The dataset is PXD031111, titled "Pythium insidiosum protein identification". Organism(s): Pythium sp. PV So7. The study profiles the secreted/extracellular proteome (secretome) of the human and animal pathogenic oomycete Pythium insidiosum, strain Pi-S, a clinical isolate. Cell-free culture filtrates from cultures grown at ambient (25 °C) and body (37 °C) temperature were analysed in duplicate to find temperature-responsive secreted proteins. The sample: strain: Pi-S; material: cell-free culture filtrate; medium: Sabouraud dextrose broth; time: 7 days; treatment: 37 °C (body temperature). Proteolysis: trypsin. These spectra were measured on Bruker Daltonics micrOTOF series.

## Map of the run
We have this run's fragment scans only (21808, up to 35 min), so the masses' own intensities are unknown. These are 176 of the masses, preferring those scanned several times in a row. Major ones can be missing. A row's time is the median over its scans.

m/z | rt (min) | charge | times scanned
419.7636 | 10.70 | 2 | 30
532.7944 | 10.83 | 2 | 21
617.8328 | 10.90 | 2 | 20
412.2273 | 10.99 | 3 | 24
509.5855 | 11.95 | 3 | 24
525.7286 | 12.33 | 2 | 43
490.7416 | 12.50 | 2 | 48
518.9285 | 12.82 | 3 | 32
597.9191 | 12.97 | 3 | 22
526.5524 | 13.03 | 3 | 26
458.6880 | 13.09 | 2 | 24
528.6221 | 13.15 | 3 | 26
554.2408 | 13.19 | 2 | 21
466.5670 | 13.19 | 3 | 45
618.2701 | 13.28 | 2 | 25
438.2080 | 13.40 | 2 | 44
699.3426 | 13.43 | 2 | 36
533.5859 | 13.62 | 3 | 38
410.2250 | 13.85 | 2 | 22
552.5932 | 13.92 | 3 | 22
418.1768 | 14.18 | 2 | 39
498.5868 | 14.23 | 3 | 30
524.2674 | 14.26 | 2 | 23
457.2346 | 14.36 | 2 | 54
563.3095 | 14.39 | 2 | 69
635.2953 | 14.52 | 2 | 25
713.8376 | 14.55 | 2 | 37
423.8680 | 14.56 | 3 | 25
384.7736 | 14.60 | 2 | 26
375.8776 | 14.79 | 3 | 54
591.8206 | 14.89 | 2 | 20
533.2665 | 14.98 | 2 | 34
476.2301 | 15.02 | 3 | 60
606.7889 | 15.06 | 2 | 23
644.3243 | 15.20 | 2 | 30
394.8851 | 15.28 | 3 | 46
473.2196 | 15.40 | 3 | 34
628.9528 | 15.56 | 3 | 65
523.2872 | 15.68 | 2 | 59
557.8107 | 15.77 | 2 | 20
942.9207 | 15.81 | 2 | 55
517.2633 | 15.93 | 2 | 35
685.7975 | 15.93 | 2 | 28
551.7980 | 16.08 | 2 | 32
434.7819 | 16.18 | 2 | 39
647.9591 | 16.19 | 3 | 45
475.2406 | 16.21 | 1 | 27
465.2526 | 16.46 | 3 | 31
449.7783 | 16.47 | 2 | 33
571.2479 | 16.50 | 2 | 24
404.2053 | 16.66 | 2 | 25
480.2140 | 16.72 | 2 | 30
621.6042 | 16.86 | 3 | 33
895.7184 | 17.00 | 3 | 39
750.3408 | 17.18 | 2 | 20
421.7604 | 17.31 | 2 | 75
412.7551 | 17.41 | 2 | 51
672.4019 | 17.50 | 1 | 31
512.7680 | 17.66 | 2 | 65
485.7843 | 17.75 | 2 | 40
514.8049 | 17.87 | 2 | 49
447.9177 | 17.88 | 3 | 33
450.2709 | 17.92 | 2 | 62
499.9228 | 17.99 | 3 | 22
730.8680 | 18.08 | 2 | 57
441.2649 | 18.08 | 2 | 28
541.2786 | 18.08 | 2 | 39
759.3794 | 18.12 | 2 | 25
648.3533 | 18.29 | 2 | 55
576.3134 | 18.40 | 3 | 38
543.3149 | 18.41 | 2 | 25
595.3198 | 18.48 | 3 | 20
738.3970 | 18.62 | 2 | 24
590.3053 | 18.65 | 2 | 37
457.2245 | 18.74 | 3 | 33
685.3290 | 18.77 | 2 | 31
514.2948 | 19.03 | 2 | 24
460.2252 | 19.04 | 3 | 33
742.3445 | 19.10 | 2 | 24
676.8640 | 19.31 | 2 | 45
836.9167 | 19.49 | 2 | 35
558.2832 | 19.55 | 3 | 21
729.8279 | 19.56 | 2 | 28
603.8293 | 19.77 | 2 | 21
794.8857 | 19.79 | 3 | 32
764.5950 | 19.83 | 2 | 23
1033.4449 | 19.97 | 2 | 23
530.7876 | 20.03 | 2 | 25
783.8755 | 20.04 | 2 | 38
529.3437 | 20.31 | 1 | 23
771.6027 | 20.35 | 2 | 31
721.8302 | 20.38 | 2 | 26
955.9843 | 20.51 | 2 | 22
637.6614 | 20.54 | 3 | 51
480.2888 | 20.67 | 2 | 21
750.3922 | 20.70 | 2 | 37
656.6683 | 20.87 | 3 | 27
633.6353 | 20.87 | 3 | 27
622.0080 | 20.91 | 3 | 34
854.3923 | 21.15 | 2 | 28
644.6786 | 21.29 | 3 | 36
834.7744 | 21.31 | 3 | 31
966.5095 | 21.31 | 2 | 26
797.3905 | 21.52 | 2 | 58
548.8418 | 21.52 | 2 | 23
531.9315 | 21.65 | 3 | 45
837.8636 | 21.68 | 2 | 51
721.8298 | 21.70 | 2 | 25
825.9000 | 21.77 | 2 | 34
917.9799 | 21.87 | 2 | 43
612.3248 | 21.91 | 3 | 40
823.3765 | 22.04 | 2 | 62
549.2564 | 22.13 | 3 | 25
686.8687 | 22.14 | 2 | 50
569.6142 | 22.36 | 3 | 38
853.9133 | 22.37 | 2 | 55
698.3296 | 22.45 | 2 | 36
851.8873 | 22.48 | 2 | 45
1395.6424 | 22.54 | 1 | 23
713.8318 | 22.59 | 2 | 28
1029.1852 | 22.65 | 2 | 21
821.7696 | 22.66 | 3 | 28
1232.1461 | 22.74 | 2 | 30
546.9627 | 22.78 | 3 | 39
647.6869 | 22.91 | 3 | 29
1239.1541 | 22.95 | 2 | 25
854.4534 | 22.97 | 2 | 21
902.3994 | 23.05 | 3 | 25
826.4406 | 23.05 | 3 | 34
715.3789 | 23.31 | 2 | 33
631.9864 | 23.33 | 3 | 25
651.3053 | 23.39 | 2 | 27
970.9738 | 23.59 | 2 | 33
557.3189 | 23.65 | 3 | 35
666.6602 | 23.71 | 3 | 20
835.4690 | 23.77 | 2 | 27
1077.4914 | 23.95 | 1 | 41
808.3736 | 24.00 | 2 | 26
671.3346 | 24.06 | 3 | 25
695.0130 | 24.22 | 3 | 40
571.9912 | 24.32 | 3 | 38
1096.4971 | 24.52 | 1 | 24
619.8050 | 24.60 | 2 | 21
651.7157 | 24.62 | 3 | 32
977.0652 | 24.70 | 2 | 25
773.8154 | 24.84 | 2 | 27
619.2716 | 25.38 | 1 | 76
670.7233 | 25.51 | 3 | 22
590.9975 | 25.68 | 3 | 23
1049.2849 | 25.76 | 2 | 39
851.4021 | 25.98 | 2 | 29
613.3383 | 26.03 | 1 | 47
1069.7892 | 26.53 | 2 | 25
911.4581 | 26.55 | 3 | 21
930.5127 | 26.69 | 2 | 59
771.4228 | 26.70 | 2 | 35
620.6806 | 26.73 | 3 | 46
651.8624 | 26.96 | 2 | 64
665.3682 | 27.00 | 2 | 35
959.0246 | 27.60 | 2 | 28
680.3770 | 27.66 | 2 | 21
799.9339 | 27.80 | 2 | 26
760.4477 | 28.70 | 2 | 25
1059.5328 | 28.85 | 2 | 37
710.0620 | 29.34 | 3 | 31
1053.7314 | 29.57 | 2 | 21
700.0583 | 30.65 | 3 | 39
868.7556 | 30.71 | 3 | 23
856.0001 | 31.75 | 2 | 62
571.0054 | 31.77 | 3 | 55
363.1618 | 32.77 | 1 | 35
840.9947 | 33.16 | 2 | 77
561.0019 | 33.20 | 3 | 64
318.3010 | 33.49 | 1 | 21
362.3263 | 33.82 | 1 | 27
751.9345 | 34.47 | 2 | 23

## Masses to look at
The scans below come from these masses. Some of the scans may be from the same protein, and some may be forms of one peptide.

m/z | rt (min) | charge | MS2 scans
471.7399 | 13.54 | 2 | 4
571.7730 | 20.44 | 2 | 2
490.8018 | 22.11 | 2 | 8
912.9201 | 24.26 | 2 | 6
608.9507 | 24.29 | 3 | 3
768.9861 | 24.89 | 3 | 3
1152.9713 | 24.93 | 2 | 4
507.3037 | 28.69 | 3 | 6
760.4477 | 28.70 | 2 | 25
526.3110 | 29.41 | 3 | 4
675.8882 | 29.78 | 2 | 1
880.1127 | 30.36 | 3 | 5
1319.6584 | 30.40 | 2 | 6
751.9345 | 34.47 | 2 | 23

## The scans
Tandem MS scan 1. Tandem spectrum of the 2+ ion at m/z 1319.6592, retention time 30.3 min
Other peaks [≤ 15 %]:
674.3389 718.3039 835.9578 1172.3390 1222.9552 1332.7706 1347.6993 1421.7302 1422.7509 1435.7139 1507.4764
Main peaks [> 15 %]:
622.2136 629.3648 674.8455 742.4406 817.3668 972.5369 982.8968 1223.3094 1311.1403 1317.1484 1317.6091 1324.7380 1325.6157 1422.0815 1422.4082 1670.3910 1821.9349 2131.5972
Peak assignments: 629.3648 y6; 742.4406 y7; 972.5369 y9; 1347.6993 y12; 1821.9349 y17; 718.3039 b6; 817.3668 b7; 1311.1403 precursor-NH3(2+)
Plausible peptides:
1. EMTDQIVGGNVFEFVTEIPNTVAK (90%)
From: 1,3-beta-glucanosyltransferase (P43SY_004664, A0AAD5M1V6, Pythium insidiosum)

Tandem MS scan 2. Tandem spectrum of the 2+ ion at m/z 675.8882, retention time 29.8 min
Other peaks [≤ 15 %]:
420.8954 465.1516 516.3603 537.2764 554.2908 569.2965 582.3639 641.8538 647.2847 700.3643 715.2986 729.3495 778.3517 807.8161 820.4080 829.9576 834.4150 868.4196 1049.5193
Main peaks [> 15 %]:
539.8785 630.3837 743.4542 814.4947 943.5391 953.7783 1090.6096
Peak assignments: none made
Plausible peptides: none found

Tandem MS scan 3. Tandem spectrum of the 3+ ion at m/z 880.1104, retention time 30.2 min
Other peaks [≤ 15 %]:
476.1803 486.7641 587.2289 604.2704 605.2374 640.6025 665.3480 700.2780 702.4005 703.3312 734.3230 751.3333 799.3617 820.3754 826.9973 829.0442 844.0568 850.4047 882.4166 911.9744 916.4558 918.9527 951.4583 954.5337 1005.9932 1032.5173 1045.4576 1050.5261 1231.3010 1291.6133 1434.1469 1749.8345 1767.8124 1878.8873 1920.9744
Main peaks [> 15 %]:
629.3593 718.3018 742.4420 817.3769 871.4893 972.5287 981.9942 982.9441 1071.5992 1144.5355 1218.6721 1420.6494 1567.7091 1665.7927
Same neutral mass as scan 1, at another charge and at about the same time. Recurring here: scan 1's b6, b7, y6, y7 and y9.
Peak assignments: 629.3593 y6; 742.4420 y7; 871.4893 y8; 972.5287 y9; 486.7641 y9(2+); 1071.5992 y10; 1218.6721 y11; 1920.9744 y18; 718.3018 b6; 817.3769 b7; 1045.4576 b10; 1144.5355 b11; 1291.6133 b12; 1420.6494 b13; 1567.7091 b14; 1767.8124 b16; 954.5337 y9-H2O; 665.3480 y12-H2O(2+); 799.3617 b7-H2O; 1749.8345 b16-H2O; 1878.8873 b17-H2O; 476.1803 int MTDQ
Plausible peptides:
1. EMTDQIVGGNVFEFVTEIPNTVAK (90%)
From: 1,3-beta-glucanosyltransferase (P43SY_004664, A0AAD5M1V6, Pythium insidiosum)

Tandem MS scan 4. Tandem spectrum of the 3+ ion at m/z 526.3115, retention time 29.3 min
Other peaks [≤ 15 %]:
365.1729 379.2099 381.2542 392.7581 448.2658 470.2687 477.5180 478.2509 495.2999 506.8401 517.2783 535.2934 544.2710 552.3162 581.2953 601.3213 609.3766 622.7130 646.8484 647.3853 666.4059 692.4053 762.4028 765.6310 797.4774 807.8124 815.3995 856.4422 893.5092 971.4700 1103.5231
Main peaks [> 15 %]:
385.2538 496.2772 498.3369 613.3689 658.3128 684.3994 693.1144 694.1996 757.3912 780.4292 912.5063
Peak assignments: 385.2538 y3; 498.3369 y4; 613.3689 y5; 684.3994 y6; 797.4774 y7; 912.5063 y8; 495.2999 b4; 552.3162 b5; 780.4292 b7; 893.5092 b8; 666.4059 y6-H2O; 535.2934 b5-NH3; 647.3853 b6-H2O; 762.4028 b7-H2O; 496.2772 int PIGLD
Plausible peptides:
1. (+57.02)-QVPIGLDLADILPR (70%)
From: 1,3-beta-glucanosyltransferase (P43SY_004664, A0AAD5M1V6, Pythium insidiosum), if the peptide is right

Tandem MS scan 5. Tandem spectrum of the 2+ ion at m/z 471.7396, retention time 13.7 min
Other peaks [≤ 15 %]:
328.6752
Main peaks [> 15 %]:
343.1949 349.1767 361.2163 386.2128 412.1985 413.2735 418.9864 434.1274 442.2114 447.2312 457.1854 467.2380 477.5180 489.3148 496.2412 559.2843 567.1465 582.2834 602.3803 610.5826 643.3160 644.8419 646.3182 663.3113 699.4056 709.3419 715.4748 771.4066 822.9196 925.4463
Peak assignments: 349.1767 y3; 496.2412 y4; 643.3160 y5; 771.4066 y6; 386.2128 y6(2+); 447.2312 b4; 709.3419 b6
Plausible peptides:
1. GNKFFDSK (99%)
From: 1,3-beta-glucanosyltransferase (P43SY_004664, A0AAD5M1V6, Pythium insidiosum)

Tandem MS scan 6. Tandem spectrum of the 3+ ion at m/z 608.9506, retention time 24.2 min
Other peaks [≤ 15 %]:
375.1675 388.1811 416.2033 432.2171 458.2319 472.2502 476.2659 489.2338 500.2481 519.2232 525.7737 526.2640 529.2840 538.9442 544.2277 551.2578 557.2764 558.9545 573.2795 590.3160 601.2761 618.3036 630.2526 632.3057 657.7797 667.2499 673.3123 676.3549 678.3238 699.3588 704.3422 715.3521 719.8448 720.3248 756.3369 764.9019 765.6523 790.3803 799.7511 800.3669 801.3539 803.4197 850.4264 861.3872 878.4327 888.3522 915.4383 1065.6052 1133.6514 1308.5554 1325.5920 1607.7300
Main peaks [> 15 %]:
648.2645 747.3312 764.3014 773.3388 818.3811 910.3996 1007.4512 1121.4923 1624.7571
Peak assignments: 519.2232 y4; 648.2645 y5; 747.3312 y6; 910.3996 y7; 1007.4512 y8; 1121.4923 y9; 1325.5920 y11; 719.8448 y12(2+); 1624.7571 y13; 500.2481 b4; 557.2764 b5; 704.3422 b6; 818.3811 b7; 915.4383 b8; 630.2526 y5-H2O; 1308.5554 y11-NH3; 1607.7300 y13-NH3; 800.3669 b7-H2O; 801.3539 b7-NH3; 375.1675 int NPY; 489.2338 int PYVE
Plausible peptides:
1. AEWLGFNPYVEC(+57.02)DPK (99%)
From: 1,3-beta-glucanosyltransferase (P43SY_004664, A0AAD5M1V6, Pythium insidiosum)

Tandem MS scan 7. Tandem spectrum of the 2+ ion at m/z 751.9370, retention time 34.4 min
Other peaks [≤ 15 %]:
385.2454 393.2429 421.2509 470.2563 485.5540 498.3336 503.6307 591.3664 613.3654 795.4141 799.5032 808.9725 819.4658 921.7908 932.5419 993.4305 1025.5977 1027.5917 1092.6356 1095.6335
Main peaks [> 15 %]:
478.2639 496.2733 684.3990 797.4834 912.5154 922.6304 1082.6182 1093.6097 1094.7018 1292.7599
Peak assignments: 498.3336 y4; 613.3654 y5; 684.3990 y6; 797.4834 y7; 912.5154 y8; 1025.5977 y9; 1082.6182 y10; 1292.7599 y12; 421.2509 b4; 478.2639 b5; 819.4658 b8; 496.2733 int PIGLD
Plausible peptides:
1. (-17.03)-QVPIGLDLADILPR (99%)
From: 1,3-beta-glucanosyltransferase (P43SY_004664, A0AAD5M1V6, Pythium insidiosum)

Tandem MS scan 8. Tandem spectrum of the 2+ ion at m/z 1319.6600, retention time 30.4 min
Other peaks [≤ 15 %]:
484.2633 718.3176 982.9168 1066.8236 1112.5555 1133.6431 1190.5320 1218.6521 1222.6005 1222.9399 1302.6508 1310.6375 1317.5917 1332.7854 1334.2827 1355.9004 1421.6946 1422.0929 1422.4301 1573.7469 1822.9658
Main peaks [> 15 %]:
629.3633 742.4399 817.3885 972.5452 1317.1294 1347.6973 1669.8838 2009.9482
The same precursor as scan 1 and at about the same time. Shared peaks include that scan's b6, y6, y7, y9 and y12.
Peak assignments: 629.3633 y6; 742.4399 y7; 972.5452 y9; 1218.6521 y11; 1347.6973 y12; 718.3176 b6; 817.3885 b7; 2009.9482 b18; 1310.6375 precursor-H2O(2+)
Plausible peptides:
1. EMTDQIVGGNVFEFVTEIPNTVAK (90%)
From: 1,3-beta-glucanosyltransferase (P43SY_004664, A0AAD5M1V6, Pythium insidiosum)

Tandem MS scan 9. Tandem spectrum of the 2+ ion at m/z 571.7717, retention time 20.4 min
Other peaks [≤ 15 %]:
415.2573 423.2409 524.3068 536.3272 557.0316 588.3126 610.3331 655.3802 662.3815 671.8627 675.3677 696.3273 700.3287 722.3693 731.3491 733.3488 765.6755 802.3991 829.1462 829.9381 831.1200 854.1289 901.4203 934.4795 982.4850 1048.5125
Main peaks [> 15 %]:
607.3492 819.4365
Peak assignments: 423.2409 y3; 536.3272 y4; 607.3492 y5; 722.3693 y6; 819.4365 y7; 982.4850 y8; 802.3991 y7-NH3
Plausible peptides:
1. C(+57.02)YPDALFTR (99%)
From: 1,3-beta-glucanosyltransferase (P43SY_004664, A0AAD5M1V6, Pythium insidiosum)

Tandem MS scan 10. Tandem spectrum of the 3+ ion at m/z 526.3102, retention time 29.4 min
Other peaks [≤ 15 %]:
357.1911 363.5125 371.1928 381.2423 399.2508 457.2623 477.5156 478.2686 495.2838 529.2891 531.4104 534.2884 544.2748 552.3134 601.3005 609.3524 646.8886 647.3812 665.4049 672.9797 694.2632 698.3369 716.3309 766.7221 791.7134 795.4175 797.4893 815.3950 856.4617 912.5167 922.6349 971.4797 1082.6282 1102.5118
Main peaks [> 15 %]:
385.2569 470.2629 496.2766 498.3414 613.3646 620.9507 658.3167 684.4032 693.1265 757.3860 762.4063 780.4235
Compared with scan 7, this peptide measures about 74.05 Da heavier. Recurring here: scan 7's y4, y5, y6, y7, y8 and y10. Shifted by that mass: that scan's b5 to 552.3134.
Peak assignments: 385.2569 y3; 498.3414 y4; 613.3646 y5; 684.4032 y6; 797.4893 y7; 399.2508 y7(2+); 912.5167 y8; 1082.6282 y10; 646.8886 y12(2+); 495.2838 b4; 552.3134 b5; 665.4049 b6; 780.4235 b7; 478.2686 b4-NH3; 647.3812 b6-H2O; 762.4063 b7-H2O; 496.2766 int PIGLD
Plausible peptides:
1. (+57.02)-QVPIGLDLADILPR (75%)
From: 1,3-beta-glucanosyltransferase (P43SY_004664, A0AAD5M1V6, Pythium insidiosum), if the peptide is right

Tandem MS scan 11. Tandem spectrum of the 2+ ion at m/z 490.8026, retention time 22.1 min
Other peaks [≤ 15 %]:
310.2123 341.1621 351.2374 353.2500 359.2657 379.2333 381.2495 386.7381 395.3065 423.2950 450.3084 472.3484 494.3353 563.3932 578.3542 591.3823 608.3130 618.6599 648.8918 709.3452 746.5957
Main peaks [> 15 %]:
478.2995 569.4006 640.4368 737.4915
Peak assignments: 359.2657 y3; 472.3484 y4; 569.4006 y5; 640.4368 y6; 737.4915 y7; 341.1621 b3; 310.2123 int PIV; 379.2333 int PAPI; 381.2495 int APIV; 423.2950 int PIVI; 478.2995 int PAPIV; 591.3823 int PAPIVI
Plausible peptides:
1. GWPAPIVIK (99%)
From: 1,3-beta-glucanosyltransferase (P43SY_004664, A0AAD5M1V6, Pythium insidiosum)

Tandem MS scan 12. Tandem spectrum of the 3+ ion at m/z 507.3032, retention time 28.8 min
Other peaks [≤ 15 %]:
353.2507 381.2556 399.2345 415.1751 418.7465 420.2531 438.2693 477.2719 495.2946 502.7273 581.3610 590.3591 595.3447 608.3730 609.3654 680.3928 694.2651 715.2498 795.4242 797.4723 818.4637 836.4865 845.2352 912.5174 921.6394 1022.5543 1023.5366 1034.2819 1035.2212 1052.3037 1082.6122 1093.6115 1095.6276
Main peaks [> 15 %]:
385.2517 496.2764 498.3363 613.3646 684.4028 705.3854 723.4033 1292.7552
Relative to scan 7, this peptide measures about 17.03 Da heavier. The peaks in common include scan 7's y4, y5, y6, y7, y8, y10 and y12. Shifted by that mass: that scan's b4 to 438.2693, b5 to 495.2946, b8 to 836.4865.
Peak assignments: 385.2517 y3; 498.3363 y4; 613.3646 y5; 684.4028 y6; 797.4723 y7; 912.5174 y8; 1082.6122 y10; 1292.7552 y12; 438.2693 b4; 495.2946 b5; 608.3730 b6; 723.4033 b7; 836.4865 b8; 1022.5543 b10; 595.3447 y5-H2O; 420.2531 b4-H2O; 590.3591 b6-H2O; 705.3854 b7-H2O; 818.4637 b8-H2O; 496.2764 int PIGLD
Plausible peptides:
1. QVPIGLDLADILPR (99%)
From: 1,3-beta-glucanosyltransferase (P43SY_004664, A0AAD5M1V6, Pythium insidiosum)

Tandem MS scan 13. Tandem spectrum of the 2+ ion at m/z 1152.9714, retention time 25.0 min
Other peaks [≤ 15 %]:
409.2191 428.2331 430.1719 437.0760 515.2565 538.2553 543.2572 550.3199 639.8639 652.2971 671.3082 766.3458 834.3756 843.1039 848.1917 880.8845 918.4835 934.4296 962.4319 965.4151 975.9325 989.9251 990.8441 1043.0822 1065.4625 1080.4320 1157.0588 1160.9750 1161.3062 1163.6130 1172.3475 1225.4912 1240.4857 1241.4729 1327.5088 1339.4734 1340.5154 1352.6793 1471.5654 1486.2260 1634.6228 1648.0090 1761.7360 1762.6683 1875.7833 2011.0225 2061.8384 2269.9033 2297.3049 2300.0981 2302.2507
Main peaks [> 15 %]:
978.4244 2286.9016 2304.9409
Peak assignments: 409.2191 y3; 538.2553 y4; 652.2971 y5; 766.3458 y6; 978.4244 y8; 1065.4625 y9; 1225.4912 y10; 1340.5154 y11; 1471.5654 y12; 1634.6228 y13; 1762.6683 y14; 1875.7833 y15; 2061.8384 y16; 430.1719 b3; 543.2572 b4; 671.3082 b5; 834.3756 b6; 965.4151 b7; 1080.4320 b8; 1240.4857 b9; 1327.5088 b10
Plausible peptides:
1. DQWLQYMDC(+57.02)SPDNNEFSR (99%)
From: 1,3-beta-glucanosyltransferase (P43SY_004664, A0AAD5M1V6, Pythium insidiosum)

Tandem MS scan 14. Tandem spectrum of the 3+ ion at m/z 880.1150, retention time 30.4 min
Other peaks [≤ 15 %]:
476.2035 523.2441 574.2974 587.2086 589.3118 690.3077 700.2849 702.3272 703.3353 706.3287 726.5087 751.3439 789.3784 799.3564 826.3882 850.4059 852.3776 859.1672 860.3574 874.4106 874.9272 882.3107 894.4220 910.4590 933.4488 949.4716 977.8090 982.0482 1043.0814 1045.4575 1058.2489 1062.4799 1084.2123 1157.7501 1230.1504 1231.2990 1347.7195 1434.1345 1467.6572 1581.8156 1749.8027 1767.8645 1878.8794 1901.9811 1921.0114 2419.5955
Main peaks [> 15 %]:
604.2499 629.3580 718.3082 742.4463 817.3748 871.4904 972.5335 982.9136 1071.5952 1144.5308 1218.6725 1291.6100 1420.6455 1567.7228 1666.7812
The same precursor as scan 3 and at about the same time. Recurring here: that scan's b14, y6, y7, y8, y9, y10, y11 and y18.
Peak assignments: 629.3580 y6; 742.4463 y7; 871.4904 y8; 972.5335 y9; 1071.5952 y10; 1218.6725 y11; 1347.7195 y12; 1921.0114 y18; 718.3082 b6; 817.3748 b7; 874.4106 b8; 1045.4575 b10; 1144.5308 b11; 1291.6100 b12; 1420.6455 b13; 1567.7228 b14; 1666.7812 b15; 587.2086 b5-H2O; 799.3564 b7-H2O; 1749.8027 b16-H2O; 1878.8794 b17-H2O; 789.3784 a7
Plausible peptides:
1. EMTDQIVGGNVFEFVTEIPNTVAK (99%)
From: 1,3-beta-glucanosyltransferase (P43SY_004664, A0AAD5M1V6, Pythium insidiosum)

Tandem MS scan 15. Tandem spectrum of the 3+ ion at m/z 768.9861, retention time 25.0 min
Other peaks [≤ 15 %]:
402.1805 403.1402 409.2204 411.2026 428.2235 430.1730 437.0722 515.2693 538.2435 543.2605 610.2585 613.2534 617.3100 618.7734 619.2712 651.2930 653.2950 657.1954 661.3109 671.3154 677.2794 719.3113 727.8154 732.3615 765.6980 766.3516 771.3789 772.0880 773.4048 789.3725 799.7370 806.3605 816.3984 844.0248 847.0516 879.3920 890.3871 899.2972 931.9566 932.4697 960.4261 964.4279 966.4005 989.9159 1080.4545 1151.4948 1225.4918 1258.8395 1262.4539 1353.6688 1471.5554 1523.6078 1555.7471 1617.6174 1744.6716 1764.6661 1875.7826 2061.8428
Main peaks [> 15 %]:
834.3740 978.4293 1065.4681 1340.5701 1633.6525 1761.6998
Same neutral mass as scan 13, at another charge and at about the same time. Shared peaks include scan 13's y3, y6, y8, y9, y10, y12, y15 and y16.
Peak assignments: 409.2204 y3; 766.3516 y6; 978.4293 y8; 1065.4681 y9; 1225.4918 y10; 613.2534 y10(2+); 1471.5554 y12; 1875.7826 y15; 2061.8428 y16; 430.1730 b3; 543.2605 b4; 671.3154 b5; 834.3740 b6; 1080.4545 b8; 960.4261 y8-H2O; 1617.6174 y13-NH3; 1744.6716 y14-H2O; 653.2950 b5-H2O; 402.1805 a3
Plausible peptides:
1. DQWLQYMDC(+57.02)SPDNNEFSR (99%)
From: 1,3-beta-glucanosyltransferase (P43SY_004664, A0AAD5M1V6, Pythium insidiosum)

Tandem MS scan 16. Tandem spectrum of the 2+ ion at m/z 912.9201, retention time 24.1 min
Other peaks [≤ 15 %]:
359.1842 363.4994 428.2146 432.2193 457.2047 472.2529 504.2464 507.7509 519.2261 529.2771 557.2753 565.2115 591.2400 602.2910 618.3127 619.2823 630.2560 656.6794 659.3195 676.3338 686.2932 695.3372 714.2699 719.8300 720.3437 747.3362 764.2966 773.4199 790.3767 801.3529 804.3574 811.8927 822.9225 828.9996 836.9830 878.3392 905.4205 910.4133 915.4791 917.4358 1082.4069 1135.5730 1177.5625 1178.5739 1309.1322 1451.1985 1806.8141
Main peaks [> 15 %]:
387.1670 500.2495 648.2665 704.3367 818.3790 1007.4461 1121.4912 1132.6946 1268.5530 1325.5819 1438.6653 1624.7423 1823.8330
The same neutral mass as scan 6, in a different charge state and at about the same time. The peaks in common include that scan's y5, y6, y7, y8, y9, y11, y12(2+) and y13.
Peak assignments: 519.2261 y4; 648.2665 y5; 747.3362 y6; 910.4133 y7; 1007.4461 y8; 1121.4912 y9; 1268.5530 y10; 1325.5819 y11; 1438.6653 y12; 719.8300 y12(2+); 1624.7423 y13; 387.1670 b3; 500.2495 b4; 557.2753 b5; 704.3367 b6; 818.3790 b7; 1177.5625 b10; 630.2560 y5-H2O; 804.3574 y13-NH3(2+); 801.3529 b7-NH3; 472.2529 a4; 529.2771 a5; 1178.5739 b10 isotope
Plausible peptides:
1. AEWLGFNPYVEC(+57.02)DPK (99%)
From: 1,3-beta-glucanosyltransferase (P43SY_004664, A0AAD5M1V6, Pythium insidiosum)

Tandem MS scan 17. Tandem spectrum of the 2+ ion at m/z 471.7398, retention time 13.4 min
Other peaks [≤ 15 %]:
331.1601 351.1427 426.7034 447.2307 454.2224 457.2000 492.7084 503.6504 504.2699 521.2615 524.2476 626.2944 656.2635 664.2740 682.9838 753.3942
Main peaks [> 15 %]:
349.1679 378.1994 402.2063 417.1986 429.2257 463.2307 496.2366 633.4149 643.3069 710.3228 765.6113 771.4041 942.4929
Same precursor as scan 5 and at about the same time. Shared peaks include scan 5's b4, y3, y4, y5 and y6.
Peak assignments: 349.1679 y3; 496.2366 y4; 643.3069 y5; 771.4041 y6; 447.2307 b4; 331.1601 y3-H2O; 753.3942 y6-H2O; 429.2257 b4-H2O; 463.2307 precursor-NH3(2+)
Plausible peptides:
1. GNKFFDSK (98%)
From: 1,3-beta-glucanosyltransferase (P43SY_004664, A0AAD5M1V6, Pythium insidiosum)

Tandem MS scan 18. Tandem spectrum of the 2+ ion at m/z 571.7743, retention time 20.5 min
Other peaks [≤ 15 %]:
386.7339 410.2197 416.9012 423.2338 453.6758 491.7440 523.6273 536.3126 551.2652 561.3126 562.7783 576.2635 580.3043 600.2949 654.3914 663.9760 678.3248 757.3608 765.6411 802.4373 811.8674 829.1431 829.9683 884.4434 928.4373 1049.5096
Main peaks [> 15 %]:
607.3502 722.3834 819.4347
The same precursor as scan 9 and at about the same time. Shared peaks include scan 9's y3, y5, y6 and y7.
Peak assignments: 423.2338 y3; 536.3126 y4; 607.3502 y5; 722.3834 y6; 819.4347 y7; 410.2197 y7(2+); 491.7440 y8(2+)
Plausible peptides:
1. C(+57.02)YPDALFTR (99%)
From: 1,3-beta-glucanosyltransferase (P43SY_004664, A0AAD5M1V6, Pythium insidiosum)

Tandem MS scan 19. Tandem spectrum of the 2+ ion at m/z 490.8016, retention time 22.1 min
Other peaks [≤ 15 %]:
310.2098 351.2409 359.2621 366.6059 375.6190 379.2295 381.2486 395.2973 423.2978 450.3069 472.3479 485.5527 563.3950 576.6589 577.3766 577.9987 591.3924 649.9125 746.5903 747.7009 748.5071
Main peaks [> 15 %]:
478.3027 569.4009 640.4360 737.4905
The same precursor as scan 11 and at about the same time. The peaks in common include that scan's y3, y4, y5, y6 and y7.
Peak assignments: 359.2621 y3; 472.3479 y4; 569.4009 y5; 640.4360 y6; 737.4905 y7; 310.2098 int PIV; 381.2486 int APIV; 423.2978 int PIVI; 478.3027 int PAPIV
Plausible peptides:
1. GWPAPIVIK (99%)
From: 1,3-beta-glucanosyltransferase (P43SY_004664, A0AAD5M1V6, Pythium insidiosum)

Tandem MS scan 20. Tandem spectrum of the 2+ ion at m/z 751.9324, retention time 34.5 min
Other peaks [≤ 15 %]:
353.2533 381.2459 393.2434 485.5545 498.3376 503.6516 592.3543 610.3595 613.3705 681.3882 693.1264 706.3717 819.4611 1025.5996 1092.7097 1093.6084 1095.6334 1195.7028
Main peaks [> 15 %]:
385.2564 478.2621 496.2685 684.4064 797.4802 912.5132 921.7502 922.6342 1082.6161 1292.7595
The same precursor as scan 7 and at about the same time. Shared peaks include that scan's y4, y5, y6, y7, y8, y9, y10 and y12.
Peak assignments: 385.2564 y3; 498.3376 y4; 613.3705 y5; 684.4064 y6; 797.4802 y7; 912.5132 y8; 1025.5996 y9; 1082.6161 y10; 1195.7028 y11; 1292.7595 y12; 478.2621 b5; 706.3717 b7; 819.4611 b8; 381.2459 int PIGL
Plausible peptides:
1. (-17.03)-QVPIGLDLADILPR (99%)
From: 1,3-beta-glucanosyltransferase (P43SY_004664, A0AAD5M1V6, Pythium insidiosum)

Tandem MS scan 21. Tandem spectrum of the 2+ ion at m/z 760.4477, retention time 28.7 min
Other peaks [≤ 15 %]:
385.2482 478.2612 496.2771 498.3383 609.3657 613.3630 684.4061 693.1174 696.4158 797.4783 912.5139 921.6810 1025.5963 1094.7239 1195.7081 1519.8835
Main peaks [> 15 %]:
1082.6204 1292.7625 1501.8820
The same neutral mass as scan 12, in a different charge state and at about the same time. Shared peaks include scan 12's y3, y4, y5, y6, y7, y8, y10 and y12.
Peak assignments: 385.2482 y3; 498.3383 y4; 613.3630 y5; 684.4061 y6; 797.4783 y7; 912.5139 y8; 1025.5963 y9; 1082.6204 y10; 1195.7081 y11; 1292.7625 y12; 696.4158 y13(2+); 478.2612 b5-NH3; 1519.8835 precursor; 496.2771 int PIGLD
Plausible peptides:
1. QVPIGLDLADILPR (99%)
From: 1,3-beta-glucanosyltransferase (P43SY_004664, A0AAD5M1V6, Pythium insidiosum)

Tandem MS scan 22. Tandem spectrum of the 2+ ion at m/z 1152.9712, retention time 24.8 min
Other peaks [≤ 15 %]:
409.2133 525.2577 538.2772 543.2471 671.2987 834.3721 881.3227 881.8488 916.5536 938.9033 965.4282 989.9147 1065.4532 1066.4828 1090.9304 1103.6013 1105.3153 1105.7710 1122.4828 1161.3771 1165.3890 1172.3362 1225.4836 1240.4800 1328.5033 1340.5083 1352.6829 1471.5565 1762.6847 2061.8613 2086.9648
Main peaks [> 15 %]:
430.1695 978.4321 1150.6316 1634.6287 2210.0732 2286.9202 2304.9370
Same precursor as scan 13 and at about the same time. Shared peaks include scan 13's y8, y9, y10, y11, y12, y13, y14 and y16.
Peak assignments: 409.2133 y3; 978.4321 y8; 1065.4532 y9; 1225.4836 y10; 1340.5083 y11; 1471.5565 y12; 1634.6287 y13; 1762.6847 y14; 881.8488 y14(2+); 2061.8613 y16; 430.1695 b3; 543.2471 b4; 834.3721 b6; 965.4282 b7; 1240.4800 b9; 2304.9370 precursor
Plausible peptides:
1. DQWLQYMDC(+57.02)SPDNNEFSR (99%)
From: 1,3-beta-glucanosyltransferase (P43SY_004664, A0AAD5M1V6, Pythium insidiosum)

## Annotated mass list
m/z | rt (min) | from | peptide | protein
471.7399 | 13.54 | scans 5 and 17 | GNKFFDSK | 1,3-beta-glucanosyltransferase (A0AAD5M1V6)
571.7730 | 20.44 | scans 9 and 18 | C(+57.02)YPDALFTR | 1,3-beta-glucanosyltransferase (A0AAD5M1V6)
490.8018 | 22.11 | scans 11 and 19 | GWPAPIVIK | 1,3-beta-glucanosyltransferase (A0AAD5M1V6)
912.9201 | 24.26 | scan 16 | AEWLGFNPYVEC(+57.02)DPK | 1,3-beta-glucanosyltransferase (A0AAD5M1V6)
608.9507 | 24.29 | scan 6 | AEWLGFNPYVEC(+57.02)DPK | 1,3-beta-glucanosyltransferase (A0AAD5M1V6)
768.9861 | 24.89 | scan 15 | DQWLQYMDC(+57.02)SPDNNEFSR | 1,3-beta-glucanosyltransferase (A0AAD5M1V6)
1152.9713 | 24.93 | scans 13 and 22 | DQWLQYMDC(+57.02)SPDNNEFSR | 1,3-beta-glucanosyltransferase (A0AAD5M1V6)
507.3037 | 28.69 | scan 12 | QVPIGLDLADILPR | 1,3-beta-glucanosyltransferase (A0AAD5M1V6)
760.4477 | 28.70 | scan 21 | QVPIGLDLADILPR | 1,3-beta-glucanosyltransferase (A0AAD5M1V6)
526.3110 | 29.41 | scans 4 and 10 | (+57.02)-QVPIGLDLADILPR (uncertain) | 1,3-beta-glucanosyltransferase (A0AAD5M1V6), if the peptide is right
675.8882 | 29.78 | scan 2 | unlabelled | -
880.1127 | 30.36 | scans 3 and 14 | EMTDQIVGGNVFEFVTEIPNTVAK | 1,3-beta-glucanosyltransferase (A0AAD5M1V6)
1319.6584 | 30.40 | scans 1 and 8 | EMTDQIVGGNVFEFVTEIPNTVAK | 1,3-beta-glucanosyltransferase (A0AAD5M1V6)
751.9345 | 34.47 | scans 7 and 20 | (-17.03)-QVPIGLDLADILPR | 1,3-beta-glucanosyltransferase (A0AAD5M1V6)

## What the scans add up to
- Scans 1, 3, 5, 6, 7, 8, 9, 11, 12, 13, 14, 15, 16, 17, 18, 19, 20, 21 and 22: 7 peptides of 1,3-beta-glucanosyltransferase (P43SY_004664, A0AAD5M1V6, Pythium insidiosum). These scans cover residues 61-77, 176-184, 244-290 and 351-374 of its 529 residues. Scans 4 and 10 may belong here too.